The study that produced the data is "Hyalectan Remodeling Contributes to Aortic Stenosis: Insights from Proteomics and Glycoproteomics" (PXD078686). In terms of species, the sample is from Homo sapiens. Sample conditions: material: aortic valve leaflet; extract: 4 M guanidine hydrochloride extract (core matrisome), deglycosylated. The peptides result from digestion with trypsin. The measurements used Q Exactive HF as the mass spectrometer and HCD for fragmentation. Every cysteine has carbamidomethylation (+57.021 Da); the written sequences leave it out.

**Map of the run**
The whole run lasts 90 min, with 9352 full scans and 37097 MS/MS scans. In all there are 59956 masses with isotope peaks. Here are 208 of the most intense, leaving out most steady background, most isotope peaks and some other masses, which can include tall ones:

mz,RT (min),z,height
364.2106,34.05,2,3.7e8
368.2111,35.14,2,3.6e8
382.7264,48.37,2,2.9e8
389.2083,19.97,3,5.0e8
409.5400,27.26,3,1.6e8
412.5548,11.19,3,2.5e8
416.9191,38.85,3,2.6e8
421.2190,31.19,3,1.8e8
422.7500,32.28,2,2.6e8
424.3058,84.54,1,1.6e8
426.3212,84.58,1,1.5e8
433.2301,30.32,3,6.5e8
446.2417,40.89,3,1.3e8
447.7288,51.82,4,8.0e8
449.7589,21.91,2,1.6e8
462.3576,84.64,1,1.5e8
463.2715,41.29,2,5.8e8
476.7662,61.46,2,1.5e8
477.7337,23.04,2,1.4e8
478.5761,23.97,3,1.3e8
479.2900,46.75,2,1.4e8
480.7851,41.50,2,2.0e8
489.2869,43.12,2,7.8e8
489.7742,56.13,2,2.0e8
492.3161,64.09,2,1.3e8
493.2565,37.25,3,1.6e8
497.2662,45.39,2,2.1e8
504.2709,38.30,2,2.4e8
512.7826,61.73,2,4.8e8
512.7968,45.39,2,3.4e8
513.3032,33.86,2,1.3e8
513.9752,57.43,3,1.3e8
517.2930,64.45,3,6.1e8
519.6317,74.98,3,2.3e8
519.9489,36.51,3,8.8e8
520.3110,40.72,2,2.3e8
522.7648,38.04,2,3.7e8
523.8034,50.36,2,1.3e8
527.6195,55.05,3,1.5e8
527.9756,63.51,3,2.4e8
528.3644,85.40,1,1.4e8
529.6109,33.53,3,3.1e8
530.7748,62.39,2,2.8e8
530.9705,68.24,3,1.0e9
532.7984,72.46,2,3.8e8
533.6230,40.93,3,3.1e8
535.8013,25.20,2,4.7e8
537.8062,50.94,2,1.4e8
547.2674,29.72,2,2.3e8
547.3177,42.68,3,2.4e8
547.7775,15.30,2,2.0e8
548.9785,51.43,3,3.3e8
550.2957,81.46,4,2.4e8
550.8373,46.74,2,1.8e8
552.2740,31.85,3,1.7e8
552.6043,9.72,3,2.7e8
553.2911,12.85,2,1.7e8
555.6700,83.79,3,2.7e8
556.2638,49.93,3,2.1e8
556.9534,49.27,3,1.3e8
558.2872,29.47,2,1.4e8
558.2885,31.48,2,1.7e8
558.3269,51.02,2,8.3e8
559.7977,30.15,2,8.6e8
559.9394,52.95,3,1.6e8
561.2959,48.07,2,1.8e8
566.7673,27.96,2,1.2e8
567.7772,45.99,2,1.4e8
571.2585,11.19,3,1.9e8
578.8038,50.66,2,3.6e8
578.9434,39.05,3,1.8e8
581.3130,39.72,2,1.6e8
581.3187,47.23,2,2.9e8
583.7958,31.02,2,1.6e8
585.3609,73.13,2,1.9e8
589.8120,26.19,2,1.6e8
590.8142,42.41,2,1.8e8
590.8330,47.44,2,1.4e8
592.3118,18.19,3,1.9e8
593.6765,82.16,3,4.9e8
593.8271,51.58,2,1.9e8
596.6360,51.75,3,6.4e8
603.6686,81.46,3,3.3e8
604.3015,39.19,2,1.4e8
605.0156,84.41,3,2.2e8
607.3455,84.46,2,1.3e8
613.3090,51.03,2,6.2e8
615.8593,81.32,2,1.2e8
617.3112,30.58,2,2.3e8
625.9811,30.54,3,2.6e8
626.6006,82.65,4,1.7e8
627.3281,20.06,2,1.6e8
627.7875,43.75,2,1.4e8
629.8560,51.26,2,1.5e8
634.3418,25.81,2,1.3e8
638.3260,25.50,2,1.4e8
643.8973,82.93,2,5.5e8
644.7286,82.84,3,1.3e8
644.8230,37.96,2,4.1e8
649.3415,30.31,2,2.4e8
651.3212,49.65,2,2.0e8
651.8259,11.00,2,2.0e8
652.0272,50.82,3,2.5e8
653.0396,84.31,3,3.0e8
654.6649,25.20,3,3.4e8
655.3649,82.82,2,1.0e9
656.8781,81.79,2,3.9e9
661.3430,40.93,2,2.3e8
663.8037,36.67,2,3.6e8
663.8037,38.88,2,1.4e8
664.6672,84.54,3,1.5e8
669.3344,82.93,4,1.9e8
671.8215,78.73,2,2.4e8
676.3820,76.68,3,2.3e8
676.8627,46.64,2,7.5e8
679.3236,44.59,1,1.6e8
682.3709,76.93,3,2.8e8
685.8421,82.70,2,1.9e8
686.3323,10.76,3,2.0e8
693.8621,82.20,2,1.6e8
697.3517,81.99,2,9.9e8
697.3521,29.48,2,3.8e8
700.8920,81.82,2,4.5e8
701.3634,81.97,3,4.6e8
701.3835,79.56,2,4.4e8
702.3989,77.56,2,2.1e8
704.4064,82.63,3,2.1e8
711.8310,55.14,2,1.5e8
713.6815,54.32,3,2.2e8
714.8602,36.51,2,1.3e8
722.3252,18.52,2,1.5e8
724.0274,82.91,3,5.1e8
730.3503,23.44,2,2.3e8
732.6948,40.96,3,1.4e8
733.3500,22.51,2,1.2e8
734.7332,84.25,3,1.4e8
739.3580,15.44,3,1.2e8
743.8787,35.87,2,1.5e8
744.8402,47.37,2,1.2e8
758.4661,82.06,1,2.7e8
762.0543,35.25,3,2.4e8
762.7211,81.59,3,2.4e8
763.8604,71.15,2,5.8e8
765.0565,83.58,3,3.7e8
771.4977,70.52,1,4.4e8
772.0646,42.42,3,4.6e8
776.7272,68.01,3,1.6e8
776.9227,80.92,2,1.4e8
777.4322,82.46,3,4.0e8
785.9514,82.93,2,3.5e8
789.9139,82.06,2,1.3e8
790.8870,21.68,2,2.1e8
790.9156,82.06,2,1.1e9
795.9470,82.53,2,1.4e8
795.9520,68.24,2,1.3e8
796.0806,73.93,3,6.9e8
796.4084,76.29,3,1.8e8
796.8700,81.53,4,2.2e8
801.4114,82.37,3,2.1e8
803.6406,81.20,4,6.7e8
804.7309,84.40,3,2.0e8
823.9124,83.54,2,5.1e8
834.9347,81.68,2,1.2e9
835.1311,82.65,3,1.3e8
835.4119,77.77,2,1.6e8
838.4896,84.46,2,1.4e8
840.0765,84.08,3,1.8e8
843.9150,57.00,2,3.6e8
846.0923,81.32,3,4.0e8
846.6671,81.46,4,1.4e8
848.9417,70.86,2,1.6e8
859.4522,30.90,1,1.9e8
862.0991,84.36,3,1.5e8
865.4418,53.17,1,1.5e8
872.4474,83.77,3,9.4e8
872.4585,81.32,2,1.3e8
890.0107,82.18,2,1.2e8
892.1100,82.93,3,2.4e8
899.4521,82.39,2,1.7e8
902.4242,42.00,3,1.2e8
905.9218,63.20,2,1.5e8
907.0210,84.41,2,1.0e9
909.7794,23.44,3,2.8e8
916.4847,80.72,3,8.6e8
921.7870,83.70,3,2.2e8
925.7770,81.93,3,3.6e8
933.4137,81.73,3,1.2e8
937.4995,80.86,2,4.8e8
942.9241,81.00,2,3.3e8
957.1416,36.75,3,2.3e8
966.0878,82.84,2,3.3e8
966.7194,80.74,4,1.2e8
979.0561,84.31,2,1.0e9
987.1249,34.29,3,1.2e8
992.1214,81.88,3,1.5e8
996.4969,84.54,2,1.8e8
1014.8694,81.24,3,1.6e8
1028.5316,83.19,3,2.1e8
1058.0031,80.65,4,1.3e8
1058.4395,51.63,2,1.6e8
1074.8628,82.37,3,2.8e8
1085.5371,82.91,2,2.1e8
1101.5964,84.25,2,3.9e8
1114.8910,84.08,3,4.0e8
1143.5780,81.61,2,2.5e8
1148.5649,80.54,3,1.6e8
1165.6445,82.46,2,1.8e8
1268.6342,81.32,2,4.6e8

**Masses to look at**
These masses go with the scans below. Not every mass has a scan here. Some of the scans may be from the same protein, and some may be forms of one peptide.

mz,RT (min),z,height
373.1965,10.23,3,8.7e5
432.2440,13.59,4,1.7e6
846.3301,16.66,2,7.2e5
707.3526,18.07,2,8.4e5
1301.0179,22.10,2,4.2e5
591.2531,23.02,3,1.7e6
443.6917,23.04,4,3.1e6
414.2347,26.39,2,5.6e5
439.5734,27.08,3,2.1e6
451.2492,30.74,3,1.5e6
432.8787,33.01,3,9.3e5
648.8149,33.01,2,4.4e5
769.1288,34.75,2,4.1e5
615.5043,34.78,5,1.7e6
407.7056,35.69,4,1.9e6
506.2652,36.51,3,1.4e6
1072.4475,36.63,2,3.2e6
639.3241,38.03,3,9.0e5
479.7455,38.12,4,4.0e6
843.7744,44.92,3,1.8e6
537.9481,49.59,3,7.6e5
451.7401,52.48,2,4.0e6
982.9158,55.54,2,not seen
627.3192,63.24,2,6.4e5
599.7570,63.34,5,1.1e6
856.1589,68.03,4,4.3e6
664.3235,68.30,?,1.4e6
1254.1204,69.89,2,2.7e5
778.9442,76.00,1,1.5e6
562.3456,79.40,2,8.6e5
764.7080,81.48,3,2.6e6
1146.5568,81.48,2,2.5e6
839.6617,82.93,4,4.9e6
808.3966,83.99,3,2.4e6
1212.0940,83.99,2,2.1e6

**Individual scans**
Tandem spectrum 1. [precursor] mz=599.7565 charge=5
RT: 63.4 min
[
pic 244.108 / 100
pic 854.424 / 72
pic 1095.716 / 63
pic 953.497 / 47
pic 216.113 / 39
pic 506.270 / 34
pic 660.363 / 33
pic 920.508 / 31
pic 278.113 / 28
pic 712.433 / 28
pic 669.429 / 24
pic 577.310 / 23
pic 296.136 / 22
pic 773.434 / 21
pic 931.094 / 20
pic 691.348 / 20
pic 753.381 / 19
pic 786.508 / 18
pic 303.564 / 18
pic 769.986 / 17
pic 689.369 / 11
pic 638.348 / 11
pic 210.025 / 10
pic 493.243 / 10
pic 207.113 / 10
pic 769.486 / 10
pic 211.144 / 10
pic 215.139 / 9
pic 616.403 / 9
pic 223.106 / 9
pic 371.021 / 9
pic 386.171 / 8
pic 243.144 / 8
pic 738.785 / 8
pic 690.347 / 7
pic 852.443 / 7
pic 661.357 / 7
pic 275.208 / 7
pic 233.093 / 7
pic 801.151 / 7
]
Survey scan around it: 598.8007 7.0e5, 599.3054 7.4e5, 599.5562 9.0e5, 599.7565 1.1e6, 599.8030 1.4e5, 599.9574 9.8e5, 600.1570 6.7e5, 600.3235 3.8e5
Marked peaks: 275.208 y2 +KK | 616.403 y5 +EVI | 786.508 y7 +GL | 1095.716 y10 +PLV | 669.429 y13++ +GGK | 769.486 y15++ +SL | 931.094 y18++ +PIL | 296.136 b3 +HGT | 506.270 b5 +PL | 577.310 b6 +A | 691.348 b7 +N | 243.144 int. GGK | 769.986 y15++ M+1
Matches: {"HGTPLANAQDKPILSLGGKPLVGLEVIKK isolated at M+1": "90%"}
Protein: Fibronectin type III domain-containing protein 1 (FNDC1, Q4ZHG4)

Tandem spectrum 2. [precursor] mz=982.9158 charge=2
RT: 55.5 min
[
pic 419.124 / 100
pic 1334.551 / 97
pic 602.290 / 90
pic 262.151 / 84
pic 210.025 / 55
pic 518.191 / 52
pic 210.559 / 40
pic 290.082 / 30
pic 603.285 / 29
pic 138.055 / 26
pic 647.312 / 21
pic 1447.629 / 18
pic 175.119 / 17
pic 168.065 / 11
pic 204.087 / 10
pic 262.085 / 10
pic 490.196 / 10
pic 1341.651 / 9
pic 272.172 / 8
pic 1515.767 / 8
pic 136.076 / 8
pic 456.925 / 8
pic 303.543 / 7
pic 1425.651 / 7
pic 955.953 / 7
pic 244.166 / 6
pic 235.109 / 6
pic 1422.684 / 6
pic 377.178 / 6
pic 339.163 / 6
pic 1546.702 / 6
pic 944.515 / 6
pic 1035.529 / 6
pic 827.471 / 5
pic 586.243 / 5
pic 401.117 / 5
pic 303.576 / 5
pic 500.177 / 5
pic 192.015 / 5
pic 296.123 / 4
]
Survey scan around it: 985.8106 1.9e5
Marked peaks: 175.119 y1 +R | 262.151 y2 +S | 377.178 y3 +N[Deamidated] | 602.290 y5 +PQ | 1334.551 y11 | 1447.629 y12 +I | 1546.702 y13 +V | 290.082 b2 +CE | 419.124 b3 +E | 518.191 b4 +V | 401.117 b3-H2O | 500.177 b4-H2O | 262.085 a2 | 490.196 a4
Matches: {"CEEVIPDEEFDPQN[Deamidated]SR": "99%"}
Protein: Latent-transforming growth factor beta-binding protein 2 (LTBP2, Q14767)

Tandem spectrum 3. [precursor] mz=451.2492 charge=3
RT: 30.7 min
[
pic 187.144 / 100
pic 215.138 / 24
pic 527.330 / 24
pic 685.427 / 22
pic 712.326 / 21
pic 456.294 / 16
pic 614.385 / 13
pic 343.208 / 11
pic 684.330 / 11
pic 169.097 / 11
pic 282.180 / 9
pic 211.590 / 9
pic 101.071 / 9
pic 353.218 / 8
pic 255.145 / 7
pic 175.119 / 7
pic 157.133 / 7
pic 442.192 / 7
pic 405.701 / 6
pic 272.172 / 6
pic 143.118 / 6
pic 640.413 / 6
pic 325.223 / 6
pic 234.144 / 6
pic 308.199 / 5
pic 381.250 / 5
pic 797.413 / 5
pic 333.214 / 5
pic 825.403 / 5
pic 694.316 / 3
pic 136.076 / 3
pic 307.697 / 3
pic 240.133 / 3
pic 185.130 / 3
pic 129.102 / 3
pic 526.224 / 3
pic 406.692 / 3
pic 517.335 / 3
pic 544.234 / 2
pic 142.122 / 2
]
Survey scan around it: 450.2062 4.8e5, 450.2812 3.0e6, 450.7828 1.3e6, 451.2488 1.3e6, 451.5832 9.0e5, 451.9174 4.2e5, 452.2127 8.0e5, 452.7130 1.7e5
Marked peaks: 175.119 y1 +R | 272.172 y2 +P | 343.208 y3 +A | 456.294 y4 +L | 527.330 y5 +A | 640.413 y6 +I | 544.234 b4 | 712.326 b6 +PA | 825.403 b7 +I | 255.145 y2-NH3 | 526.224 b4-H2O | 694.316 b6-H2O | 684.330 a6 | 797.413 a7 | 282.180 int. PAI | 353.218 int. PAIA
Matches: {"EEREPAIALAPR": "99%"}
Protein: Fibronectin type III domain-containing protein 1 (FNDC1, Q4ZHG4)
Likely interfering peptide: TIAPALVSK, 2+, precursor 450.28. Ions: 215.138 b2 | 234.144 y2 | 333.214 y3 | 517.335 y5 | 614.385 y6 | 685.427 y7

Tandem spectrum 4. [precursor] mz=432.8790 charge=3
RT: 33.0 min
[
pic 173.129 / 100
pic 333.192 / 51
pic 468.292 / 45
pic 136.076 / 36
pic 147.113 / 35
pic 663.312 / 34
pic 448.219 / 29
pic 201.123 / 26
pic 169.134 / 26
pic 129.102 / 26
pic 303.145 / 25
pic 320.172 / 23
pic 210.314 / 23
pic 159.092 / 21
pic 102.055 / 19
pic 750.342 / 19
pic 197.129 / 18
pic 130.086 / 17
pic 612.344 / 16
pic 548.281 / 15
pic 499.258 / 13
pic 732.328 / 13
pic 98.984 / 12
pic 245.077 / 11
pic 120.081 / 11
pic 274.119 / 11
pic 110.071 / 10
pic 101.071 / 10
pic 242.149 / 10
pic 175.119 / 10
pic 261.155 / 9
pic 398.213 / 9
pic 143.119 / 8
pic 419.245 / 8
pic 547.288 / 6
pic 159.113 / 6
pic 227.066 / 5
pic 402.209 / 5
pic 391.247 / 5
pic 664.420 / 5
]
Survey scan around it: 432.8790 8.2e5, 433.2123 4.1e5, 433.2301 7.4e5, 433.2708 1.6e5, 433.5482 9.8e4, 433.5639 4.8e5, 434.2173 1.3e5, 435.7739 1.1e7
Marked peaks: 147.113 y1 +K | 333.192 y2 +W | 448.219 y3 +D | 547.288 y4 +V | 320.172 b2 +YR | 419.245 b3 +V | 548.281 b4 +E | 663.312 b5 +D | 750.342 b6 +S | 129.102 y1-H2O | 130.086 y1-NH3 | 303.145 b2-NH3 | 732.328 b6-H2O | 391.247 a3 | 227.066 int. ED-H2O | 245.077 int. ED | 102.055 immonium E | 136.076 immonium Y | 159.092 immonium W
Matches: {"YRVEDSVDWK": "99%"}
Protein: Cytokine receptor-like factor 1 (CRLF1, O75462)

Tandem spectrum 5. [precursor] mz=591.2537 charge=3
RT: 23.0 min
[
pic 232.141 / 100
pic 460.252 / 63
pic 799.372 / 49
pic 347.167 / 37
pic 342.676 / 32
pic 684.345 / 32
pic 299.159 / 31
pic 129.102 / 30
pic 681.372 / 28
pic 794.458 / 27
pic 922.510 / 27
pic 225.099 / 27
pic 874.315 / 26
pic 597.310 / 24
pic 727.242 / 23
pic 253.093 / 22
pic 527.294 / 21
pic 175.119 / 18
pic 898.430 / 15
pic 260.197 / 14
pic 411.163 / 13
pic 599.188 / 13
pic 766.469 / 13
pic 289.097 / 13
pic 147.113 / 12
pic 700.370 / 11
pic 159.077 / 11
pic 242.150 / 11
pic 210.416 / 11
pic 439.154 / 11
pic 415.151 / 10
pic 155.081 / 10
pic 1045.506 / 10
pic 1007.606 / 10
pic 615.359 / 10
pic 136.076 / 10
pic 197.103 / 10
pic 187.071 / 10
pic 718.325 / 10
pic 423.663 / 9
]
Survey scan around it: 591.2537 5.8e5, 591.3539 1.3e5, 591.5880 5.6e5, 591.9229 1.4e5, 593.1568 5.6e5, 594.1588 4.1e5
Marked peaks: 175.119 y1 +R | 232.141 y2 +G | 347.167 y3 +D | 460.252 y4 +L | 597.310 y5 +H | 299.159 y5++ | 684.345 y6 +S | 342.676 y6++ | 799.372 y7 +D | 898.430 y8 +V | 1045.506 y9 +F | 187.071 b2 +GE | 439.154 b4 +DH | 599.188 b5 +C | 727.242 b6 +Q | 874.315 b7 +F | 159.077 a2 | 411.163 a4 | 197.103 int. SH-CO | 225.099 int. SH | 253.093 int. DH | 289.097 int. CQ
Matches: {"GEDHCQFVDSHLDGR": "99%"}
Protein: Fibronectin type III domain-containing protein 1 (FNDC1, Q4ZHG4)

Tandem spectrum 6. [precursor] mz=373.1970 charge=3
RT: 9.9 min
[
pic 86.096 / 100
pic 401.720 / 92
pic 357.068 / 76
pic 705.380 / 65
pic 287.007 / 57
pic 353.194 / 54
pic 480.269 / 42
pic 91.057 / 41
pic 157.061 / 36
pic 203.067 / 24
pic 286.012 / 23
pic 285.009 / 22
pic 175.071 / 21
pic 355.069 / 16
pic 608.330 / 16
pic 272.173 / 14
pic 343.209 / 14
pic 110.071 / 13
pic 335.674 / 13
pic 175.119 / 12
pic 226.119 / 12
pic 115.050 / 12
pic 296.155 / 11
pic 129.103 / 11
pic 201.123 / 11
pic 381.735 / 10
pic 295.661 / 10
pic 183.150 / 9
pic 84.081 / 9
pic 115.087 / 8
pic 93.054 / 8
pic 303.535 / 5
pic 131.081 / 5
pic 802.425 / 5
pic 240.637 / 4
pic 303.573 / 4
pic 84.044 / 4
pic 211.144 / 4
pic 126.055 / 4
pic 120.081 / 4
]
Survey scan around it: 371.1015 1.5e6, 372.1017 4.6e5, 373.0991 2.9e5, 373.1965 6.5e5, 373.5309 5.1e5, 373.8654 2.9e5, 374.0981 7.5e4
Marked peaks: 175.119 y1 +R | 272.173 y2 +P | 343.209 y3 +A | 480.269 y4 +H | 240.637 y4++ | 608.330 y5 +Q | 705.380 y6 +P | 353.194 y6++ | 401.720 y7++ +P | 203.067 b2 +SD | 296.155 y5-NH3++ | 175.071 a2 | 183.150 int. LP-CO | 211.144 int. LP | 226.119 int. PQ | 84.044 immonium Q-NH3 | 86.096 immonium L/I | 110.071 immonium H
Matches: {"SDLPPQHAPR": "99%"}
Protein: Fibronectin type III domain-containing protein 1 (FNDC1, Q4ZHG4)

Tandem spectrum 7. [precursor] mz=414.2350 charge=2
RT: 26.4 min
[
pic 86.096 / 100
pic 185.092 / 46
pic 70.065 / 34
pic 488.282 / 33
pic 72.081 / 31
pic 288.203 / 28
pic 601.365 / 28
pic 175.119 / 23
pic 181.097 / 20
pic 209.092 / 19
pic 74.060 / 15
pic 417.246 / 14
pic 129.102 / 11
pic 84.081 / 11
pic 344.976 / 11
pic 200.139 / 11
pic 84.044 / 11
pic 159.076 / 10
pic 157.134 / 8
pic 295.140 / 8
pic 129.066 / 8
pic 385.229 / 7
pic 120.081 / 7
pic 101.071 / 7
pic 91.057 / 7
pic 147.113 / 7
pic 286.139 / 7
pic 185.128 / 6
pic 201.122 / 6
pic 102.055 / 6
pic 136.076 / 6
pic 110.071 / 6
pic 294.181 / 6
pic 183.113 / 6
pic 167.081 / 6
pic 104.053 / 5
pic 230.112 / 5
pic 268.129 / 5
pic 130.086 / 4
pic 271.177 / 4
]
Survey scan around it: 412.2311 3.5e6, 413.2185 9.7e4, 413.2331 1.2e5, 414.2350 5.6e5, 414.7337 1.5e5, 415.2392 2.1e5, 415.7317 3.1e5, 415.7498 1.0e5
Marked peaks: 175.119 y1 +R | 288.203 y2 +I | 417.246 y3 +E | 488.282 y4 +A | 601.365 y5 +L | 271.177 y2-NH3 | 209.092 b2-H2O | 102.055 a1 | 157.134 int. LA-CO | 185.128 int. LA | 70.065 immonium P | 84.044 immonium E-H2O | 86.096 immonium L/I
Matches: {"EPLAEIR": "99%"}
Protein: Carbohydrate sulfotransferase 6 (CHST6, Q9GZX3) (or a close relative)

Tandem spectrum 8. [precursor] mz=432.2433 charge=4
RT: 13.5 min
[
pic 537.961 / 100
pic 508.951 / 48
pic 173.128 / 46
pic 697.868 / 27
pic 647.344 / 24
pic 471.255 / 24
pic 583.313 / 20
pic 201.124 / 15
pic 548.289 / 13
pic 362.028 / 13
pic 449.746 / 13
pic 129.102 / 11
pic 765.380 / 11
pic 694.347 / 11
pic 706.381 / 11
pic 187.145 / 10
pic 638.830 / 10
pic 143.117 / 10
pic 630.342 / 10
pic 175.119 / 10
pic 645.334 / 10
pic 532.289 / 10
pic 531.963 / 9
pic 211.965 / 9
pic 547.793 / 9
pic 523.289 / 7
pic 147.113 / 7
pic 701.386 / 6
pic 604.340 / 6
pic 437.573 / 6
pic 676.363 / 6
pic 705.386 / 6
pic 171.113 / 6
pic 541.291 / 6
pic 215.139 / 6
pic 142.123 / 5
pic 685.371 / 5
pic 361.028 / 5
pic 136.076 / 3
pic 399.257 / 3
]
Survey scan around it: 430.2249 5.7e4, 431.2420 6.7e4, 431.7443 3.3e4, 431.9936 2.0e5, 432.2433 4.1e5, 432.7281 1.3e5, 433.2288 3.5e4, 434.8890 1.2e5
Marked peaks: 175.119 y1 +R | 645.334 y6 | 449.746 y8++ +PR | 437.573 y12+++ | 706.381 y13++ +T | 471.255 y13+++ | 508.951 y14+++ +L | 537.961 y15+++ +S | 201.124 b2 +LS | 547.793 y10-NH3++ | 583.313 y11-NH3++ | 647.344 y12-NH3++ | 697.868 y13-NH3++ | 173.128 a2 | 187.145 int. LT-CO | 215.139 int. LT
Matches: {"LSLTQAGRPRPTSQGR isolated at M+1": "99%"}
Protein: Fibronectin type III domain-containing protein 1 (FNDC1, Q4ZHG4)

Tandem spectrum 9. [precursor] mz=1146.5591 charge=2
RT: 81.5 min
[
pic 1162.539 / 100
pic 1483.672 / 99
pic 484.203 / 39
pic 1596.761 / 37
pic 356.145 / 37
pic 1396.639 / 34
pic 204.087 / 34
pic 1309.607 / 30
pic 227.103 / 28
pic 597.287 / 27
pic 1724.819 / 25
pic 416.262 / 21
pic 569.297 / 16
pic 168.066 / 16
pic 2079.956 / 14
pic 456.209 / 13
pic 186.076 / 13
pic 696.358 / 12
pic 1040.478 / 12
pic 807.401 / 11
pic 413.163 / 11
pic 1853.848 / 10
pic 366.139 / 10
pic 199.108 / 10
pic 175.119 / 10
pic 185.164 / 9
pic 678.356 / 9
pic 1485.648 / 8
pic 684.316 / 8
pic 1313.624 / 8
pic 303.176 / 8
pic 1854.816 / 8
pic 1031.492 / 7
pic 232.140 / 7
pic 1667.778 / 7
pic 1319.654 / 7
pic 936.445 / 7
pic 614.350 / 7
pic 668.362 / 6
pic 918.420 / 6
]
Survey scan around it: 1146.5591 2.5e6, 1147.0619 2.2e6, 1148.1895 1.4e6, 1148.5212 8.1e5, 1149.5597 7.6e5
Marked peaks: 175.119 y1 +R | 232.140 y2 +G | 303.176 y3 +A | 416.262 y4 +L | 678.356 y6 +FD | 807.401 y7 +E | 936.445 y8 +E | 1162.539 y10 +PE | 1309.607 y11 +F | 1396.639 y12 +S | 1483.672 y13 +S | 1596.761 y14 +I | 1667.778 y15 +A | 1724.819 y16 +G | 1853.848 y17 +E | 2079.956 y19 +PE | 1040.478 y19++ | 696.358 b7 | 185.164 a2 | 668.362 a7 | 199.108 int. PE-CO | 227.103 int. PE | 356.145 int. PEE | 484.203 int. PEEGA | 597.287 int. PEEGAI
Matches: {"VIPEEGAISSFPEEEFDLAGR": "99%"}
Protein: Fibronectin type III domain-containing protein 1 (FNDC1, Q4ZHG4)

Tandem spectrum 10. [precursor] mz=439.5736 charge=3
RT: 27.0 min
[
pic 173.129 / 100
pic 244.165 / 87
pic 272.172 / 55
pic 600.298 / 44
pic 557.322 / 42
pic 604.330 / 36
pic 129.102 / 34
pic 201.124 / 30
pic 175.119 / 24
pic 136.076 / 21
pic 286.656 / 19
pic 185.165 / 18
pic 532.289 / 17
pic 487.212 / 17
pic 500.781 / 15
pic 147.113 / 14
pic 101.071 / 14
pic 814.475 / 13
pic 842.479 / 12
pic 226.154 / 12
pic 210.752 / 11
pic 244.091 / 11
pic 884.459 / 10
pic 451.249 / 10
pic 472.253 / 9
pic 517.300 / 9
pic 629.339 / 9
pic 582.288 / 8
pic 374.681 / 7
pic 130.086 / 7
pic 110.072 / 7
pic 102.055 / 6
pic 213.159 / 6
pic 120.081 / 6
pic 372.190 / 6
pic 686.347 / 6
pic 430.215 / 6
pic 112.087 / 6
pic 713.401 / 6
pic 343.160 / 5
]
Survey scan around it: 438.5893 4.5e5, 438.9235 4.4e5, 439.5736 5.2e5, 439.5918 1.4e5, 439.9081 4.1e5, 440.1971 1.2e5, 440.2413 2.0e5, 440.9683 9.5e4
Marked peaks: 147.113 y1 +K | 244.165 y2 +P | 517.300 y5 +SSV | 604.330 y6 +S | 372.190 b4 | 487.212 b5 +D | 600.298 b6 +L | 129.102 y1-H2O | 130.086 y1-NH3 | 226.154 y2-H2O | 582.288 b6-H2O | 102.055 immonium E
Matches: {"GGKEDLLSSSVPK": "99%"}
Protein: Fibronectin type III domain-containing protein 1 (FNDC1, Q4ZHG4)

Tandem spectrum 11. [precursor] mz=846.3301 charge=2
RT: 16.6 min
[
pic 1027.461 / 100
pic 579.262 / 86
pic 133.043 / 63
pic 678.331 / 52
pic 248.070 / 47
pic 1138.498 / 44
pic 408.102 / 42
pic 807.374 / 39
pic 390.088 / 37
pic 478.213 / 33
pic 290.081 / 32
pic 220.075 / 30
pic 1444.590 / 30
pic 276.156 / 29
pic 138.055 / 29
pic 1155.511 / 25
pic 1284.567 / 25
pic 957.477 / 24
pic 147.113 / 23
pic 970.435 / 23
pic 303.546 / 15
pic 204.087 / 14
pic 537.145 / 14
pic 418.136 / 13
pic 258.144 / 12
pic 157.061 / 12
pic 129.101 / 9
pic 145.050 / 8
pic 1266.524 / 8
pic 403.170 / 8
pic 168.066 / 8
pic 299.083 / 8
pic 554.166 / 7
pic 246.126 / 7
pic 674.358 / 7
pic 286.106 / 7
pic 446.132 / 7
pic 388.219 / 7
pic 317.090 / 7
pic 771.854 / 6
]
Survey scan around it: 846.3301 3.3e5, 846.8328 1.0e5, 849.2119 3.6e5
Marked peaks: 147.113 y1 +K | 276.156 y2 +E | 478.213 y4 +SD | 579.262 y5 +T | 678.331 y6 +V | 807.374 y7 +E | 970.435 y8 +Y | 1027.461 y9 +G | 1155.511 y10 +Q | 1284.567 y11 +E | 1444.590 y12 +C | 248.070 b2 +CS | 408.102 b3 +C | 537.145 b4 +E | 129.101 y1-H2O | 258.144 y2-H2O | 1138.498 y10-NH3 | 390.088 b3-H2O | 133.043 a1 | 220.075 a2 | 290.081 int. CE | 418.136 int. CEQ
Matches: {"CSCEQGYEVTSDEK": "99%"}
Protein: Latent-transforming growth factor beta-binding protein 2 (LTBP2, Q14767)

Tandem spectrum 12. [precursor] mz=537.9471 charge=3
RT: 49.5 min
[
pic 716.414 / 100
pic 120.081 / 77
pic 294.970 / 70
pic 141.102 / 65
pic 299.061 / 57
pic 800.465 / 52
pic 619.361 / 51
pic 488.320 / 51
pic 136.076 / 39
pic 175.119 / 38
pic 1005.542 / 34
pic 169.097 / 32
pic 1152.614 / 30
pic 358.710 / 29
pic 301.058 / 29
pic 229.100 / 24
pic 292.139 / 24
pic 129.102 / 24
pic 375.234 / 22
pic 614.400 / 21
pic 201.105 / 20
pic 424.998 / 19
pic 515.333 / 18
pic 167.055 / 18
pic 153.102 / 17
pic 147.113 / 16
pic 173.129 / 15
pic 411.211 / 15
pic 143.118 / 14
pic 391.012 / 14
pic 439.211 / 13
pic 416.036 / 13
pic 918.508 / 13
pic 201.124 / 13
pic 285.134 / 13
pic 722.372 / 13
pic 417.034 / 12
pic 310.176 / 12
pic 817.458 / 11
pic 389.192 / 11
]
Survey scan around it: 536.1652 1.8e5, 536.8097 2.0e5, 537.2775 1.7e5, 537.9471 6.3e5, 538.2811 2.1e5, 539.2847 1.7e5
Marked peaks: 175.119 y1 +R | 375.234 y3 +SL | 488.320 y4 +L | 619.361 y5 +M | 716.414 y6 +P | 358.710 y6++ | 817.458 y7 +T | 918.508 y8 +T | 1005.542 y9 +S | 1152.614 y10 +F | 722.372 y13++ +PGH | 169.097 b2 +AP | 389.192 b8-H2O++ | 141.102 a2 | 173.129 int. LS-CO | 201.105 int. PM-CO | 201.124 int. LS | 229.100 int. PM | 285.134 int. HF | 292.139 int. PGH | 439.211 int. PGHF | 120.081 immonium F
Matches: {"APPGHFSTTPMLSLR": "99%"}
Protein: Fibronectin type III domain-containing protein 1 (FNDC1, Q4ZHG4)

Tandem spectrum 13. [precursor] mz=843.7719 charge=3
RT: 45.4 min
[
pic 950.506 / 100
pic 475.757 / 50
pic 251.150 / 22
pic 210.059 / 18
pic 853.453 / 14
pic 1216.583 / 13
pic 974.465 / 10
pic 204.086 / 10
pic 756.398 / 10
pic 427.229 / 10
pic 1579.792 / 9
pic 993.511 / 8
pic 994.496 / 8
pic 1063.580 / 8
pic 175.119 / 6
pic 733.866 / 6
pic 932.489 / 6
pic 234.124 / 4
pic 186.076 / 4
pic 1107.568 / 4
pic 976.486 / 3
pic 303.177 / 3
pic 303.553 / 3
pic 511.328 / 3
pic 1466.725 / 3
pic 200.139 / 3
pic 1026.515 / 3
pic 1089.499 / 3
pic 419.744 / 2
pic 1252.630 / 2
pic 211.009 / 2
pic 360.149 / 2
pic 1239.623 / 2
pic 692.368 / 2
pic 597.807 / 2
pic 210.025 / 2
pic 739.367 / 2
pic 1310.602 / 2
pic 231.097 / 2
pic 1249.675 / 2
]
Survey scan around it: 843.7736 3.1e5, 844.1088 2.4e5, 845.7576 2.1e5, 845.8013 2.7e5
Marked peaks: 175.119 y1 +R | 303.177 y2 +Q | 756.398 y7 | 853.453 y8 +P | 427.229 y8++ | 950.506 y9 +P | 475.757 y9++ | 1063.580 y10 +L | 251.150 b2 +LH | 692.368 b7 | 994.496 b10 +SSQ | 1107.568 b11 +L | 597.807 b12++ +S | 1466.725 b15 +SNA | 733.866 b15++ | 1579.792 b16 +L | 739.367 y7-NH3 | 932.489 y9-H2O | 976.486 b10-H2O | 360.149 int. SSNA
Matches: {"LHPTATASSQLSSNALPPGPGLEQR": "90%"}
Protein: Latent-transforming growth factor beta-binding protein 2 (LTBP2, Q14767)

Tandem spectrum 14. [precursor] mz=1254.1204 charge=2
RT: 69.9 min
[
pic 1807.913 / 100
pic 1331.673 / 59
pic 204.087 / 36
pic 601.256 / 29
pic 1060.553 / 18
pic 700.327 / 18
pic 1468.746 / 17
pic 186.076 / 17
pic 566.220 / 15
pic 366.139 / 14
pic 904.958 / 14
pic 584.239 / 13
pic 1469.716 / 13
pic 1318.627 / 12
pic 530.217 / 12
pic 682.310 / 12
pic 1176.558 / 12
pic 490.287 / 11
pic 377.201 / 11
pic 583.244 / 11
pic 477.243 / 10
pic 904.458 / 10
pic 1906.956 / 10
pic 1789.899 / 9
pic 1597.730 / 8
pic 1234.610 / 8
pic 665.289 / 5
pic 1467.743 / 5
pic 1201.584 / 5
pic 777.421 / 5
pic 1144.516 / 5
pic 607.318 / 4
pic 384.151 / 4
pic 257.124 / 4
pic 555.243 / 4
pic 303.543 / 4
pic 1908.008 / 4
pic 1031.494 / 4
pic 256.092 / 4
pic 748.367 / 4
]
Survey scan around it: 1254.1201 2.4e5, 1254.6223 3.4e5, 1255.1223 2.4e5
Marked peaks: 377.201 y3 +TEK | 490.287 y4 +L | 530.217 b5 | 601.256 b6 +A | 700.327 b7 +V | 1176.558 b11 | 256.092 b3-H2O | 384.151 b4-H2O | 583.244 b6-H2O | 584.239 b6-NH3 | 682.310 b7-H2O | 477.243 int. PLEH
Matches: {"DGTQQAVPLEHPSSPWGLN[Deamidated]LTEK isolated at M+2": "85%", "something else": "15%"}
Protein: Latent-transforming growth factor beta-binding protein 2 (LTBP2, Q14767)

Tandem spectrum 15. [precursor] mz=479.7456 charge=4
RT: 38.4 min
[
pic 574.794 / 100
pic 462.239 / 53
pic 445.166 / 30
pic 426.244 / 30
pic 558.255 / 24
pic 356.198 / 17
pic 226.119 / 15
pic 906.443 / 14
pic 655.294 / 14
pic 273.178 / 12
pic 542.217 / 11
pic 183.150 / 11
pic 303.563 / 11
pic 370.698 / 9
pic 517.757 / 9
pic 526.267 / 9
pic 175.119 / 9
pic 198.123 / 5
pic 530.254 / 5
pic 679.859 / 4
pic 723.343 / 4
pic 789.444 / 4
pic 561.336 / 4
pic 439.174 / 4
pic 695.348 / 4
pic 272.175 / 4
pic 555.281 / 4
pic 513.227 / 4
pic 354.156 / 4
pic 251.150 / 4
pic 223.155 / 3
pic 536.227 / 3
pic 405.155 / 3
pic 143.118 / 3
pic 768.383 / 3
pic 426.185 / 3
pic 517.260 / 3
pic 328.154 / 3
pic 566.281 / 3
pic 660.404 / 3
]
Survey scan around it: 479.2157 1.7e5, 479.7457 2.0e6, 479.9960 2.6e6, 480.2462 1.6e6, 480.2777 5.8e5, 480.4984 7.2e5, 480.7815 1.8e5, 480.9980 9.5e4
Marked peaks: 175.119 y1 +R | 426.244 y4 +PPG | 555.281 y5 +E | 356.198 y6++ +R | 462.239 y8++ +PD | 526.267 y9++ +Q | 574.794 y10++ +P | 679.859 y12++ +PI | 445.166 b3 +FCH | 558.255 b4 +L | 655.294 b5 +P | 328.154 b5++ | 768.383 b6 +I | 906.443 y8-NH3 | 517.260 y9-H2O++ | 517.757 y9-NH3++ | 566.281 y10-NH3++ | 530.254 a4 | 198.123 int. PQ-CO | 223.155 int. HL-CO | 226.119 int. PQ | 251.150 int. HL | 723.343 int. PQPDRE
Matches: {"FCHLPIPQPDREPPGR": "99%"}
Protein: Latent-transforming growth factor beta-binding protein 2 (LTBP2, Q14767)

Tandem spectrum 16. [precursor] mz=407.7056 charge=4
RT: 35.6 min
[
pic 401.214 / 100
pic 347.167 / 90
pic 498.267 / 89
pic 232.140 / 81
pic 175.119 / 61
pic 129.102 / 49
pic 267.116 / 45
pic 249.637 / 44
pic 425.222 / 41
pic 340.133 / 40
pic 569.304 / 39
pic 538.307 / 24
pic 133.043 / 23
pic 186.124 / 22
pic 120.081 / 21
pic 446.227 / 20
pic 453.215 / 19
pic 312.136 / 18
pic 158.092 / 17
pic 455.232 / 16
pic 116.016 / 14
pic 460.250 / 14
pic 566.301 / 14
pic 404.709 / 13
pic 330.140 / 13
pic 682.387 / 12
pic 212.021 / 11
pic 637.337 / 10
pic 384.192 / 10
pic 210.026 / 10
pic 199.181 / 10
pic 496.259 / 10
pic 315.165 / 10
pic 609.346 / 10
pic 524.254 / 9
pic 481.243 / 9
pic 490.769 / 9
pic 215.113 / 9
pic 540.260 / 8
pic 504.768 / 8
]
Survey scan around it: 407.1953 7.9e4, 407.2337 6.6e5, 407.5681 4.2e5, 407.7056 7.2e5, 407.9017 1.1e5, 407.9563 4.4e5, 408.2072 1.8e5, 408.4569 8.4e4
Marked peaks: 175.119 y1 +R | 232.140 y2 +G | 347.167 y3 +N[Deamidated] | 460.250 y4 +I | 186.124 b2 +GK | 315.165 b3 +E | 404.709 b7++ | 455.232 b8++ +T | 504.768 b9++ +V | 158.092 y1-NH3 | 215.113 y2-NH3 | 330.140 y3-NH3 | 540.260 b5-H2O | 446.227 b8-H2O++ | 133.043 immonium C(cam)
Matches: {"GKEGWIHTVCIN[Deamidated]GR": "99%"}
Protein: Complement factor H (CFH, P08603)

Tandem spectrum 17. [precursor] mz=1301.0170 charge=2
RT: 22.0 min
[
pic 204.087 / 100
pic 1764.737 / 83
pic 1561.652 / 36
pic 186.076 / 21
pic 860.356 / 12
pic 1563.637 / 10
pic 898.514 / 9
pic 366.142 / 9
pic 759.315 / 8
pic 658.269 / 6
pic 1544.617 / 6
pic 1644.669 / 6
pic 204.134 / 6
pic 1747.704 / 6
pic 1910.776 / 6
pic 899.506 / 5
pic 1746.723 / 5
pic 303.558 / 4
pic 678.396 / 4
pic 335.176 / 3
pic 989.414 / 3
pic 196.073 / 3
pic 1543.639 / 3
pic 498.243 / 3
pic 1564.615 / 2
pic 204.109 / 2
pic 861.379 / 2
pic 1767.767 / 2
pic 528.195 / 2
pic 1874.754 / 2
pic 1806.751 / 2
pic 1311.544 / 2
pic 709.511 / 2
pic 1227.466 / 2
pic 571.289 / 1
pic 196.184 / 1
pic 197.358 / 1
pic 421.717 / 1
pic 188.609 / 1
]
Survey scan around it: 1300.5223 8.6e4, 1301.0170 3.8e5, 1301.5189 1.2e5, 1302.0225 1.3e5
Marked peaks: 204.134 y2 +GK | 335.176 y3 +M | 498.243 y4 +Y | 658.269 y5 +C | 759.315 y6 +T | 860.356 y7 +T | 989.414 y8 +E | 1227.466 b10 | 186.076 HexNAc-H2O oxonium | 204.087 HexNAc oxonium | 366.142 HexHexNAc oxonium | 528.195 Hex2HexNAc oxonium | 1561.652 Y0 | 1764.737 Y1 | 1910.776 Y1+Fuc
Matches: {"ISEEN[Glycan:HexNAc2Hex3Fuc1]ETTCYMGK isolated at M+1": "90%"}
Protein: Complement factor H (CFH, P08603)

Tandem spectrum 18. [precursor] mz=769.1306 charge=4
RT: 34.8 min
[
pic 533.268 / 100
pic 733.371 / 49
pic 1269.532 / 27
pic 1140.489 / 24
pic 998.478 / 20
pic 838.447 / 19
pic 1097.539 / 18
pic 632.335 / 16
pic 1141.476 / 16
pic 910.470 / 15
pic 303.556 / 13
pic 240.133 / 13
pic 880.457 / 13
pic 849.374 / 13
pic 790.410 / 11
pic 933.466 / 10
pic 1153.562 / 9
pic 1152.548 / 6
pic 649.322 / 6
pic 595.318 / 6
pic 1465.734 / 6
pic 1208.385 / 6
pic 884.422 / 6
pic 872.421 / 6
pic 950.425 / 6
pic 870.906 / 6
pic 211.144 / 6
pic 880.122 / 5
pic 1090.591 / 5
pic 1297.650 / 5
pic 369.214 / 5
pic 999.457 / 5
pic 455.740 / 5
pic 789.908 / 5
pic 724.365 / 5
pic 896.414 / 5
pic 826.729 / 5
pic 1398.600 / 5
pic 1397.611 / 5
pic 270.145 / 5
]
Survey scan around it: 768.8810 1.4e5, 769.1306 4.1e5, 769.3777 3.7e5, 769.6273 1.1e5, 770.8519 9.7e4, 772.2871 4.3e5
Marked peaks: 533.268 y5 | 632.335 y6 +V | 884.422 y8 +DH | 998.478 y9 +N | 1097.539 y10 +V | 1297.650 y12 +TV | 649.322 y12++ | 1465.734 y14 +PA | 733.371 y14++ | 789.908 y15++ +L | 838.447 y16++ +P | 1153.562 y21++ | 826.729 y23+++ +GD | 872.421 y24+++ +H | 595.318 b6 | 896.414 b9 +GDE | 1140.489 b11 +ED | 1269.532 b12 +E | 1397.611 b13 +K | 1152.548 b22++ | 724.365 y14-H2O++ | 270.145 b3-H2O | 211.144 int. PL | 369.214 int. PATV | 790.410 y15++ M+1
Matches: {"LSSGIHGDEEDEKPLPATVVNDHVPSSSR isolated at M+1": "99%"}
Protein: Fibronectin type III domain-containing protein 1 (FNDC1, Q4ZHG4)

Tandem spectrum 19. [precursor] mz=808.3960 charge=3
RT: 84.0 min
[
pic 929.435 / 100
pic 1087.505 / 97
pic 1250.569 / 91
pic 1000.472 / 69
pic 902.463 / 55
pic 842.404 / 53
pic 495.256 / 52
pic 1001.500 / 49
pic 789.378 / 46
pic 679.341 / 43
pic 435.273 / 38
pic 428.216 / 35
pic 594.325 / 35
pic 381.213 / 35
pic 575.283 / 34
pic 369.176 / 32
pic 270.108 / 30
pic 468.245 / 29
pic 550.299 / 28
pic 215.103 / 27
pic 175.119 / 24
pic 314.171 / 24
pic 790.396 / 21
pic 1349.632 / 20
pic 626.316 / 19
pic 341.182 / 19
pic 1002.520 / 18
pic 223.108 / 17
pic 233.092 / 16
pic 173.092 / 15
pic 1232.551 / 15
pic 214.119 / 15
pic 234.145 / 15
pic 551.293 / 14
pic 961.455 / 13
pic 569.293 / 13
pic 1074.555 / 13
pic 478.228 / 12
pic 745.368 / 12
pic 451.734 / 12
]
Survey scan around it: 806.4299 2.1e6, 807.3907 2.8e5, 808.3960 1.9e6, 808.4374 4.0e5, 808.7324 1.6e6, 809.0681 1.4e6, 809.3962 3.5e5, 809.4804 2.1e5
Marked peaks: 175.119 y1 +R | 435.273 y3 +FI | 550.299 y4 +D | 679.341 y5 +E | 842.404 y6 +Y | 929.435 y7 +S | 1000.472 y8 +A | 1087.505 y9 +S | 1250.569 y10 +Y | 1349.632 y11 +V | 173.092 b2 +AT | 961.455 b10 | 1074.555 b11 +L | 1232.551 y10-H2O | 215.103 int. DV | 270.108 int. PGD | 314.171 int. DVV | 369.176 int. PGDV | 468.245 int. PGDVV | 569.293 int. PGDVVT
Matches: {"ATPGDVVTGYLVYSASYEDFIR": "99%"}
Protein: Fibronectin type III domain-containing protein 1 (FNDC1, Q4ZHG4)

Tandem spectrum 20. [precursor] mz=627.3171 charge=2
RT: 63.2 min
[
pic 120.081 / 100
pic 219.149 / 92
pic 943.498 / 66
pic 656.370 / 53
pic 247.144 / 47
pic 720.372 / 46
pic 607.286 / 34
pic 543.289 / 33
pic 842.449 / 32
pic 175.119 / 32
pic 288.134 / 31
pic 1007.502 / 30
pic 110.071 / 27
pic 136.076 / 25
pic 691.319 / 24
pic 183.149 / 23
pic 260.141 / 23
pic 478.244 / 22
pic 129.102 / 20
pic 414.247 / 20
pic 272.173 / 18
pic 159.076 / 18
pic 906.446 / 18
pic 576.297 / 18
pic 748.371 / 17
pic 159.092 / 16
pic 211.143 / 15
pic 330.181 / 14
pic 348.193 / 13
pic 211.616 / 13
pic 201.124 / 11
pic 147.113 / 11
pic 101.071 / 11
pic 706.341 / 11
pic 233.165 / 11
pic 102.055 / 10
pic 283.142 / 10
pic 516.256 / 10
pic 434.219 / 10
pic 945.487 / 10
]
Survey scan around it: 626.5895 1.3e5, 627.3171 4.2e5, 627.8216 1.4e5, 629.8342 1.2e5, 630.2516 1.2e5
Marked peaks: 175.119 y1 +R | 478.244 y4 +GVM[Oxidation] | 607.286 y5 +E | 720.372 y6 +I | 906.446 y7 +W | 1007.502 y8 +T | 247.144 b2 +FV | 348.193 b3 +T | 414.247 y4-CH4SO | 543.289 y5-CH4SO | 656.370 y6-CH4SO | 842.449 y7-CH4SO | 943.498 y8-CH4SO | 330.181 b3-H2O | 516.256 b4-H2O | 219.149 a2 | 201.124 int. VT | 260.141 int. TW-CO | 288.134 int. TW | 102.055 immonium E | 120.081 immonium F | 159.092 immonium W
Matches: {"FVTWIEGVM[Oxidation]R": "90%"}
Protein: Plasminogen (PLG, P00747)

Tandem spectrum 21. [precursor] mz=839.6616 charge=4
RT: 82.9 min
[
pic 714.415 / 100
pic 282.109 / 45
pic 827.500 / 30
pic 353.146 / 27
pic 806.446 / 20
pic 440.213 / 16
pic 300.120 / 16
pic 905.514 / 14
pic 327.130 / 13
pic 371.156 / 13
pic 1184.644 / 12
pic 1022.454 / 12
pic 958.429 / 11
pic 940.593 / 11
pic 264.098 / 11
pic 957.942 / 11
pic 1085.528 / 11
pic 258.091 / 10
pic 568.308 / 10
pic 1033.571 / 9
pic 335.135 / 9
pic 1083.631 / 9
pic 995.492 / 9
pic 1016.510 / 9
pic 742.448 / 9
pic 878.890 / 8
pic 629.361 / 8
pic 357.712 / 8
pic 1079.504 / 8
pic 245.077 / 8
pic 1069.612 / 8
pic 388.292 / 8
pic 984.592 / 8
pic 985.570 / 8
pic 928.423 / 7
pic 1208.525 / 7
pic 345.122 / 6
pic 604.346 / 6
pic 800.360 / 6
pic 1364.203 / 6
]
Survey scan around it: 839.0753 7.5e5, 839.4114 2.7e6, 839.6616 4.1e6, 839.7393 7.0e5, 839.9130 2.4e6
Marked peaks: 388.292 y3 +LKK | 714.415 y6 +PND | 357.712 y6++ | 827.500 y7 +I | 940.593 y8 +I | 1069.612 y9 +E | 1184.644 y10 +D | 300.120 b3 +DPS | 371.156 b4 +A | 282.109 b3-H2O | 353.146 b4-H2O | 245.077 int. DE | 258.091 int. PC | 327.130 int. PND | 345.122 int. PCS | 440.213 int. IPND | 568.308 int. PNDLK
Matches: {"DPSAPCSLTDALDHFQVDSLDEIIPNDLKK isolated at M+2": "85%", "something else": "15%"}
Protein: Fibronectin type III domain-containing protein 1 (FNDC1, Q4ZHG4)

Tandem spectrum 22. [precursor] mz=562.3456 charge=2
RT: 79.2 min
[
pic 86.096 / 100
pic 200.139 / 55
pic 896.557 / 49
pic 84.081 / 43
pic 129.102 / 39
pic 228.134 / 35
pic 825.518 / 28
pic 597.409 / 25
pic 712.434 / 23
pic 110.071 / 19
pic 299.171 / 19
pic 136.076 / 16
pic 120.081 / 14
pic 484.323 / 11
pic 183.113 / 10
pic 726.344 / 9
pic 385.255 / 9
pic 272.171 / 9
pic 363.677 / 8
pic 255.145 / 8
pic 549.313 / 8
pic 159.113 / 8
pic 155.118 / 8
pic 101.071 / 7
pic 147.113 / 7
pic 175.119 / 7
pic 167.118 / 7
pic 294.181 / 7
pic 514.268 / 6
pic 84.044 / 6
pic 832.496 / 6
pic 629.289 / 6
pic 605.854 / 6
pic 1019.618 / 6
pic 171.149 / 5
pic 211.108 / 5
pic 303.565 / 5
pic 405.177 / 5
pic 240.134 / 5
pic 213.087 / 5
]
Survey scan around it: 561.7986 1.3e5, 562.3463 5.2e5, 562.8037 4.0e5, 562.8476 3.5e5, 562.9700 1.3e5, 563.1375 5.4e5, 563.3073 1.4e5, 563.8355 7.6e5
Marked peaks: 175.119 y1 +R | 272.171 y2 +P | 385.255 y3 +L | 484.323 y4 +V | 597.409 y5 +L | 712.434 y6 +D | 825.518 y7 +L | 896.557 y8 +A | 228.134 b2 +NL | 299.171 b3 +A | 255.145 y2-NH3 | 211.108 b2-NH3 | 200.139 a2 | 86.096 immonium L/I
Matches: {"NLALDLVLPR": "99%"}
Protein: Carbohydrate sulfotransferase 6 (CHST6, Q9GZX3)

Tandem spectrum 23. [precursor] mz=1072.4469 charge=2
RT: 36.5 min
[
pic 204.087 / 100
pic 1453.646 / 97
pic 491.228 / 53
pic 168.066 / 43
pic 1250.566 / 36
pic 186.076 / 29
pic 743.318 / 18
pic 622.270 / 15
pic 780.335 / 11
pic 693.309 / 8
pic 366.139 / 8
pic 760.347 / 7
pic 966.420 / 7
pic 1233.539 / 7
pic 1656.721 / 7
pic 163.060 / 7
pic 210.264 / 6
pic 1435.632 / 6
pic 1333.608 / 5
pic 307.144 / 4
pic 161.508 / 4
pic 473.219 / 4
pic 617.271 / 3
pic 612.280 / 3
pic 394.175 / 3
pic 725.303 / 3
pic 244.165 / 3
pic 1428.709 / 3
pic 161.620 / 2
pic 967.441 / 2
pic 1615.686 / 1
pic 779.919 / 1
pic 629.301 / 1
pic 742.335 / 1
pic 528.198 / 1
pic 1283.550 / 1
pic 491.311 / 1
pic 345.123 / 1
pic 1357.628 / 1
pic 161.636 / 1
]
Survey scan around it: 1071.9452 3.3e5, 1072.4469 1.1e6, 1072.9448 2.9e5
Marked peaks: 307.144 y2 +CK | 394.175 y3 +S | 491.228 y4 +P | 622.270 y5 +M | 693.309 y6 +A | 780.335 y7 +S | 966.420 y8 +W | 629.301 b6 | 760.347 b7 +M | 473.219 y4-H2O | 612.280 b6-NH3 | 742.335 b7-H2O | 743.318 b7-NH3 | 168.066 HexNAc-2H2O oxonium | 186.076 HexNAc-H2O oxonium | 204.087 HexNAc oxonium | 366.139 HexHexNAc oxonium | 528.198 Hex2HexNAc oxonium | 1250.566 Y0 | 1453.646 Y1 | 1656.721 Y2 | 345.123 int. PSC
Matches: {"LGN[Glycan:HexNAc2Hex3]WSAMPSCK isolated at M+1": "90%"}
Protein: Beta-2-glycoprotein 1 (APOH, P02749)

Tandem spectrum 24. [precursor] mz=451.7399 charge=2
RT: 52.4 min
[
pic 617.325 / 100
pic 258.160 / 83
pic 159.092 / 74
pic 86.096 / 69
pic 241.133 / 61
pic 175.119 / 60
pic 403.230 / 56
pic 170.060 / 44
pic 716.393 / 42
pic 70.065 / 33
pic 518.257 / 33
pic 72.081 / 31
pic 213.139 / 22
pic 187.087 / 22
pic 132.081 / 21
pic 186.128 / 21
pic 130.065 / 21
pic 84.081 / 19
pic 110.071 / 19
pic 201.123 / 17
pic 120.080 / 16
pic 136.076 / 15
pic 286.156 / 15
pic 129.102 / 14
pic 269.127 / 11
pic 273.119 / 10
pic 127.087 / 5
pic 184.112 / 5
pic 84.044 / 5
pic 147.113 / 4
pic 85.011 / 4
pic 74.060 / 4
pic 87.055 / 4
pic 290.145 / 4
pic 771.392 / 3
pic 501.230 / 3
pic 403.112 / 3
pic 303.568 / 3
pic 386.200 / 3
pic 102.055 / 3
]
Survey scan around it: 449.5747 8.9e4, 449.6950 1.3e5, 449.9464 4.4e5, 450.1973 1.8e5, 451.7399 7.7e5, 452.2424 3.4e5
Marked peaks: 175.119 y1 +R | 290.145 y2 +D | 403.230 y3 +L | 518.257 y4 +D | 617.325 y5 +V | 716.393 y6 +V | 286.156 b2 +WV | 273.119 y2-NH3 | 386.200 y3-NH3 | 501.230 y4-NH3 | 258.160 a2 | 72.081 immonium V | 86.096 immonium L/I | 159.092 immonium W
Matches: {"WVVDLDR": "99%"}
Protein: Fibronectin type III domain-containing protein 1 (FNDC1, Q4ZHG4)

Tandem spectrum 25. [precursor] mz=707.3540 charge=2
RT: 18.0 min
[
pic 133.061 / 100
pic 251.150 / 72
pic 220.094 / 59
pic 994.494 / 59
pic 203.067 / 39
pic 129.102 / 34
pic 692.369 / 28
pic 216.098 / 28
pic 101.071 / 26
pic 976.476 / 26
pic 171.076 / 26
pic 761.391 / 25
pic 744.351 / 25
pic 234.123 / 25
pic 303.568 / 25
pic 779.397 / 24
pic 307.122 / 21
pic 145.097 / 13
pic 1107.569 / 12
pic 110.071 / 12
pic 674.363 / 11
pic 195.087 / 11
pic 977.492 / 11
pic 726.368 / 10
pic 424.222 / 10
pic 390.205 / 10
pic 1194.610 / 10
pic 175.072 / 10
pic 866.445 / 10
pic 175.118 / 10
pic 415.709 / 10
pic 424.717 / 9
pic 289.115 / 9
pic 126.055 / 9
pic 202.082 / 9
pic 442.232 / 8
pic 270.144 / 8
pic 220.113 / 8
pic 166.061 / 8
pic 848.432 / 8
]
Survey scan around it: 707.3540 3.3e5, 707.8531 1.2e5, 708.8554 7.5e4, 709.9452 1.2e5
Relative to scan 13, the neutral mass is about 1115.60 Da lighter. Recurring here: that scan's b2, b7, b10 and b11.
Marked peaks: 133.061 y1 +N | 220.094 y2 +S | 307.122 y3 +S | 251.150 b2 +LH | 692.369 b7 | 779.397 b8 +S | 390.205 b8++ | 866.445 b9 +S | 994.494 b10 +Q | 1107.569 b11 +L | 1194.610 b12 +S | 202.082 y2-H2O | 203.067 y2-NH3 | 289.115 y3-H2O | 674.363 b7-H2O | 761.391 b8-H2O | 848.432 b9-H2O | 424.717 b9-H2O++ | 976.476 b10-H2O | 175.072 int. SS | 216.098 int. SQ | 270.144 int. PTA | 442.232 int. PTATA | 101.071 immonium Q | 110.071 immonium H
Matches: {"LHPTATASSQLSSN": "99%"}
Protein: Latent-transforming growth factor beta-binding protein 2 (LTBP2, Q14767)

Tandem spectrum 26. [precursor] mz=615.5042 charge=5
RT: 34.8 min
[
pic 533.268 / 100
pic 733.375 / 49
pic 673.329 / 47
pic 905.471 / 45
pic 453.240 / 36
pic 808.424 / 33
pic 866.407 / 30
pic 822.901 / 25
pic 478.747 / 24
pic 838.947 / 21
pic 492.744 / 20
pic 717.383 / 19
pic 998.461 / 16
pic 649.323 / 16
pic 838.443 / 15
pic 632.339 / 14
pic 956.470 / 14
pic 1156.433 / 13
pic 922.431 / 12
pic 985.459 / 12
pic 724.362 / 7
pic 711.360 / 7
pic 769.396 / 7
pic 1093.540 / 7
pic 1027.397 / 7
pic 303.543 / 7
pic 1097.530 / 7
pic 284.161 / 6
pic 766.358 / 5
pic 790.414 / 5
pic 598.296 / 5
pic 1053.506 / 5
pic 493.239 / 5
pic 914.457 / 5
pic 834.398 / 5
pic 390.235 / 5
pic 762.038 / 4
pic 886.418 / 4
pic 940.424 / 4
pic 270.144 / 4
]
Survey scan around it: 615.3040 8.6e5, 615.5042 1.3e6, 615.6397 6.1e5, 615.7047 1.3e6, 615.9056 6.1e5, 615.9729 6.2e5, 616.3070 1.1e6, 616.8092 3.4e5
Marked peaks: 533.268 y5 | 632.339 y6 +V | 769.396 y7 +H | 998.461 y9 +ND | 1097.530 y10 +V | 649.323 y12++ +TV | 733.375 y14++ +PA | 838.443 y16++ +PL | 866.407 y8-H2O | 724.362 y14-H2O++ | 270.144 b3-H2O | 284.161 int. VPS | 838.947 y16++ M+1
Matches: {"LSSGIHGDEEDEKPLPATVVNDHVPSSSR isolated at M+1": "90%"}
Protein: Fibronectin type III domain-containing protein 1 (FNDC1, Q4ZHG4)

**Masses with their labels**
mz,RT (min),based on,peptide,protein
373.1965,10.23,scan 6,SDLPPQHAPR,FNDC1
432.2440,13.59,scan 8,LSLTQAGRPRPTSQGR isolated at M+1,FNDC1
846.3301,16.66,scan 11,CSCEQGYEVTSDEK,LTBP2
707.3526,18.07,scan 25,LHPTATASSQLSSN,LTBP2
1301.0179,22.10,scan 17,ISEEN[Glycan:HexNAc2Hex3Fuc1]ETTCYMGK isolated at M+1,CFH
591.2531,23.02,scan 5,GEDHCQFVDSHLDGR,FNDC1
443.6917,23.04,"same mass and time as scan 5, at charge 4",GEDHCQFVDSHLDGR,FNDC1
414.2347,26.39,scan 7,EPLAEIR,CHST6 (or a close relative)
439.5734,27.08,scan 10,GGKEDLLSSSVPK,FNDC1
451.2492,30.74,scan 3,EEREPAIALAPR,FNDC1
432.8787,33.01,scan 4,YRVEDSVDWK,CRLF1
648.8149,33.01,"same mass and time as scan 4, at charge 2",YRVEDSVDWK,CRLF1
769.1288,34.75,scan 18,LSSGIHGDEEDEKPLPATVVNDHVPSSSR isolated at M+1,FNDC1
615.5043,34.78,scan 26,LSSGIHGDEEDEKPLPATVVNDHVPSSSR isolated at M+1,FNDC1
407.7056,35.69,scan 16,GKEGWIHTVCIN[Deamidated]GR,CFH
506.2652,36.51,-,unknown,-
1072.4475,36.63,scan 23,LGN[Glycan:HexNAc2Hex3]WSAMPSCK isolated at M+1,APOH
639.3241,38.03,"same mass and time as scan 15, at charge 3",FCHLPIPQPDREPPGR,LTBP2
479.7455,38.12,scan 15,FCHLPIPQPDREPPGR,LTBP2
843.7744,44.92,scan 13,LHPTATASSQLSSNALPPGPGLEQR,LTBP2
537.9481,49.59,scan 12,APPGHFSTTPMLSLR,FNDC1
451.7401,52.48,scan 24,WVVDLDR,FNDC1
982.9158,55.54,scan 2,CEEVIPDEEFDPQN[Deamidated]SR,LTBP2
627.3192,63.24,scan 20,FVTWIEGVM[Oxidation]R,PLG
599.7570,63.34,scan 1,HGTPLANAQDKPILSLGGKPLVGLEVIKK isolated at M+1,FNDC1
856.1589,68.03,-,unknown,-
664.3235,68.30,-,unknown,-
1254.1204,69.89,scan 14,DGTQQAVPLEHPSSPWGLN[Deamidated]LTEK isolated at M+2,LTBP2
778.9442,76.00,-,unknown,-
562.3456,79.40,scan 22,NLALDLVLPR,CHST6
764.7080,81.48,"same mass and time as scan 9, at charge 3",VIPEEGAISSFPEEEFDLAGR,FNDC1
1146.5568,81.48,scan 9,VIPEEGAISSFPEEEFDLAGR,FNDC1
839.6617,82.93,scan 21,DPSAPCSLTDALDHFQVDSLDEIIPNDLKK isolated at M+2,FNDC1
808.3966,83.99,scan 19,ATPGDVVTGYLVYSASYEDFIR,FNDC1
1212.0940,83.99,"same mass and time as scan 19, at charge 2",ATPGDVVTGYLVYSASYEDFIR,FNDC1

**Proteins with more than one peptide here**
- Scans 1, 3, 5, 6, 8, 9, 10, 12, 18, 19, 21, 24 and 26: 12 peptides of Fibronectin type III domain-containing protein 1 (FNDC1, Q4ZHG4). These scans cover residues 871-899, 1033-1048, 1190-1202, 1222-1233, 1285-1299, 1356-1362, 1414-1442, 1587-1607, 1621-1660, 1681-1702 and 1828-1842 of its 1894 residues.
- Scans 2, 11, 13, 14, 15 and 25: 6 peptides of Latent-transforming growth factor beta-binding protein 2 (LTBP2, Q14767). These scans cover residues 218-233, 300-347, 426-441 and 1034-1047 of its 1821 residues.
- Scans 7 and 22: 2 peptides of Carbohydrate sulfotransferase 6 (CHST6, Q9GZX3). These scans cover residues 279-285 and 369-378 of its 395 residues. 1 of the peptides could also come from a close relative.
- Scans 16 and 17: 2 peptides of Complement factor H (CFH, P08603). These scans cover residues 783-796 and 907-919 of its 1231 residues.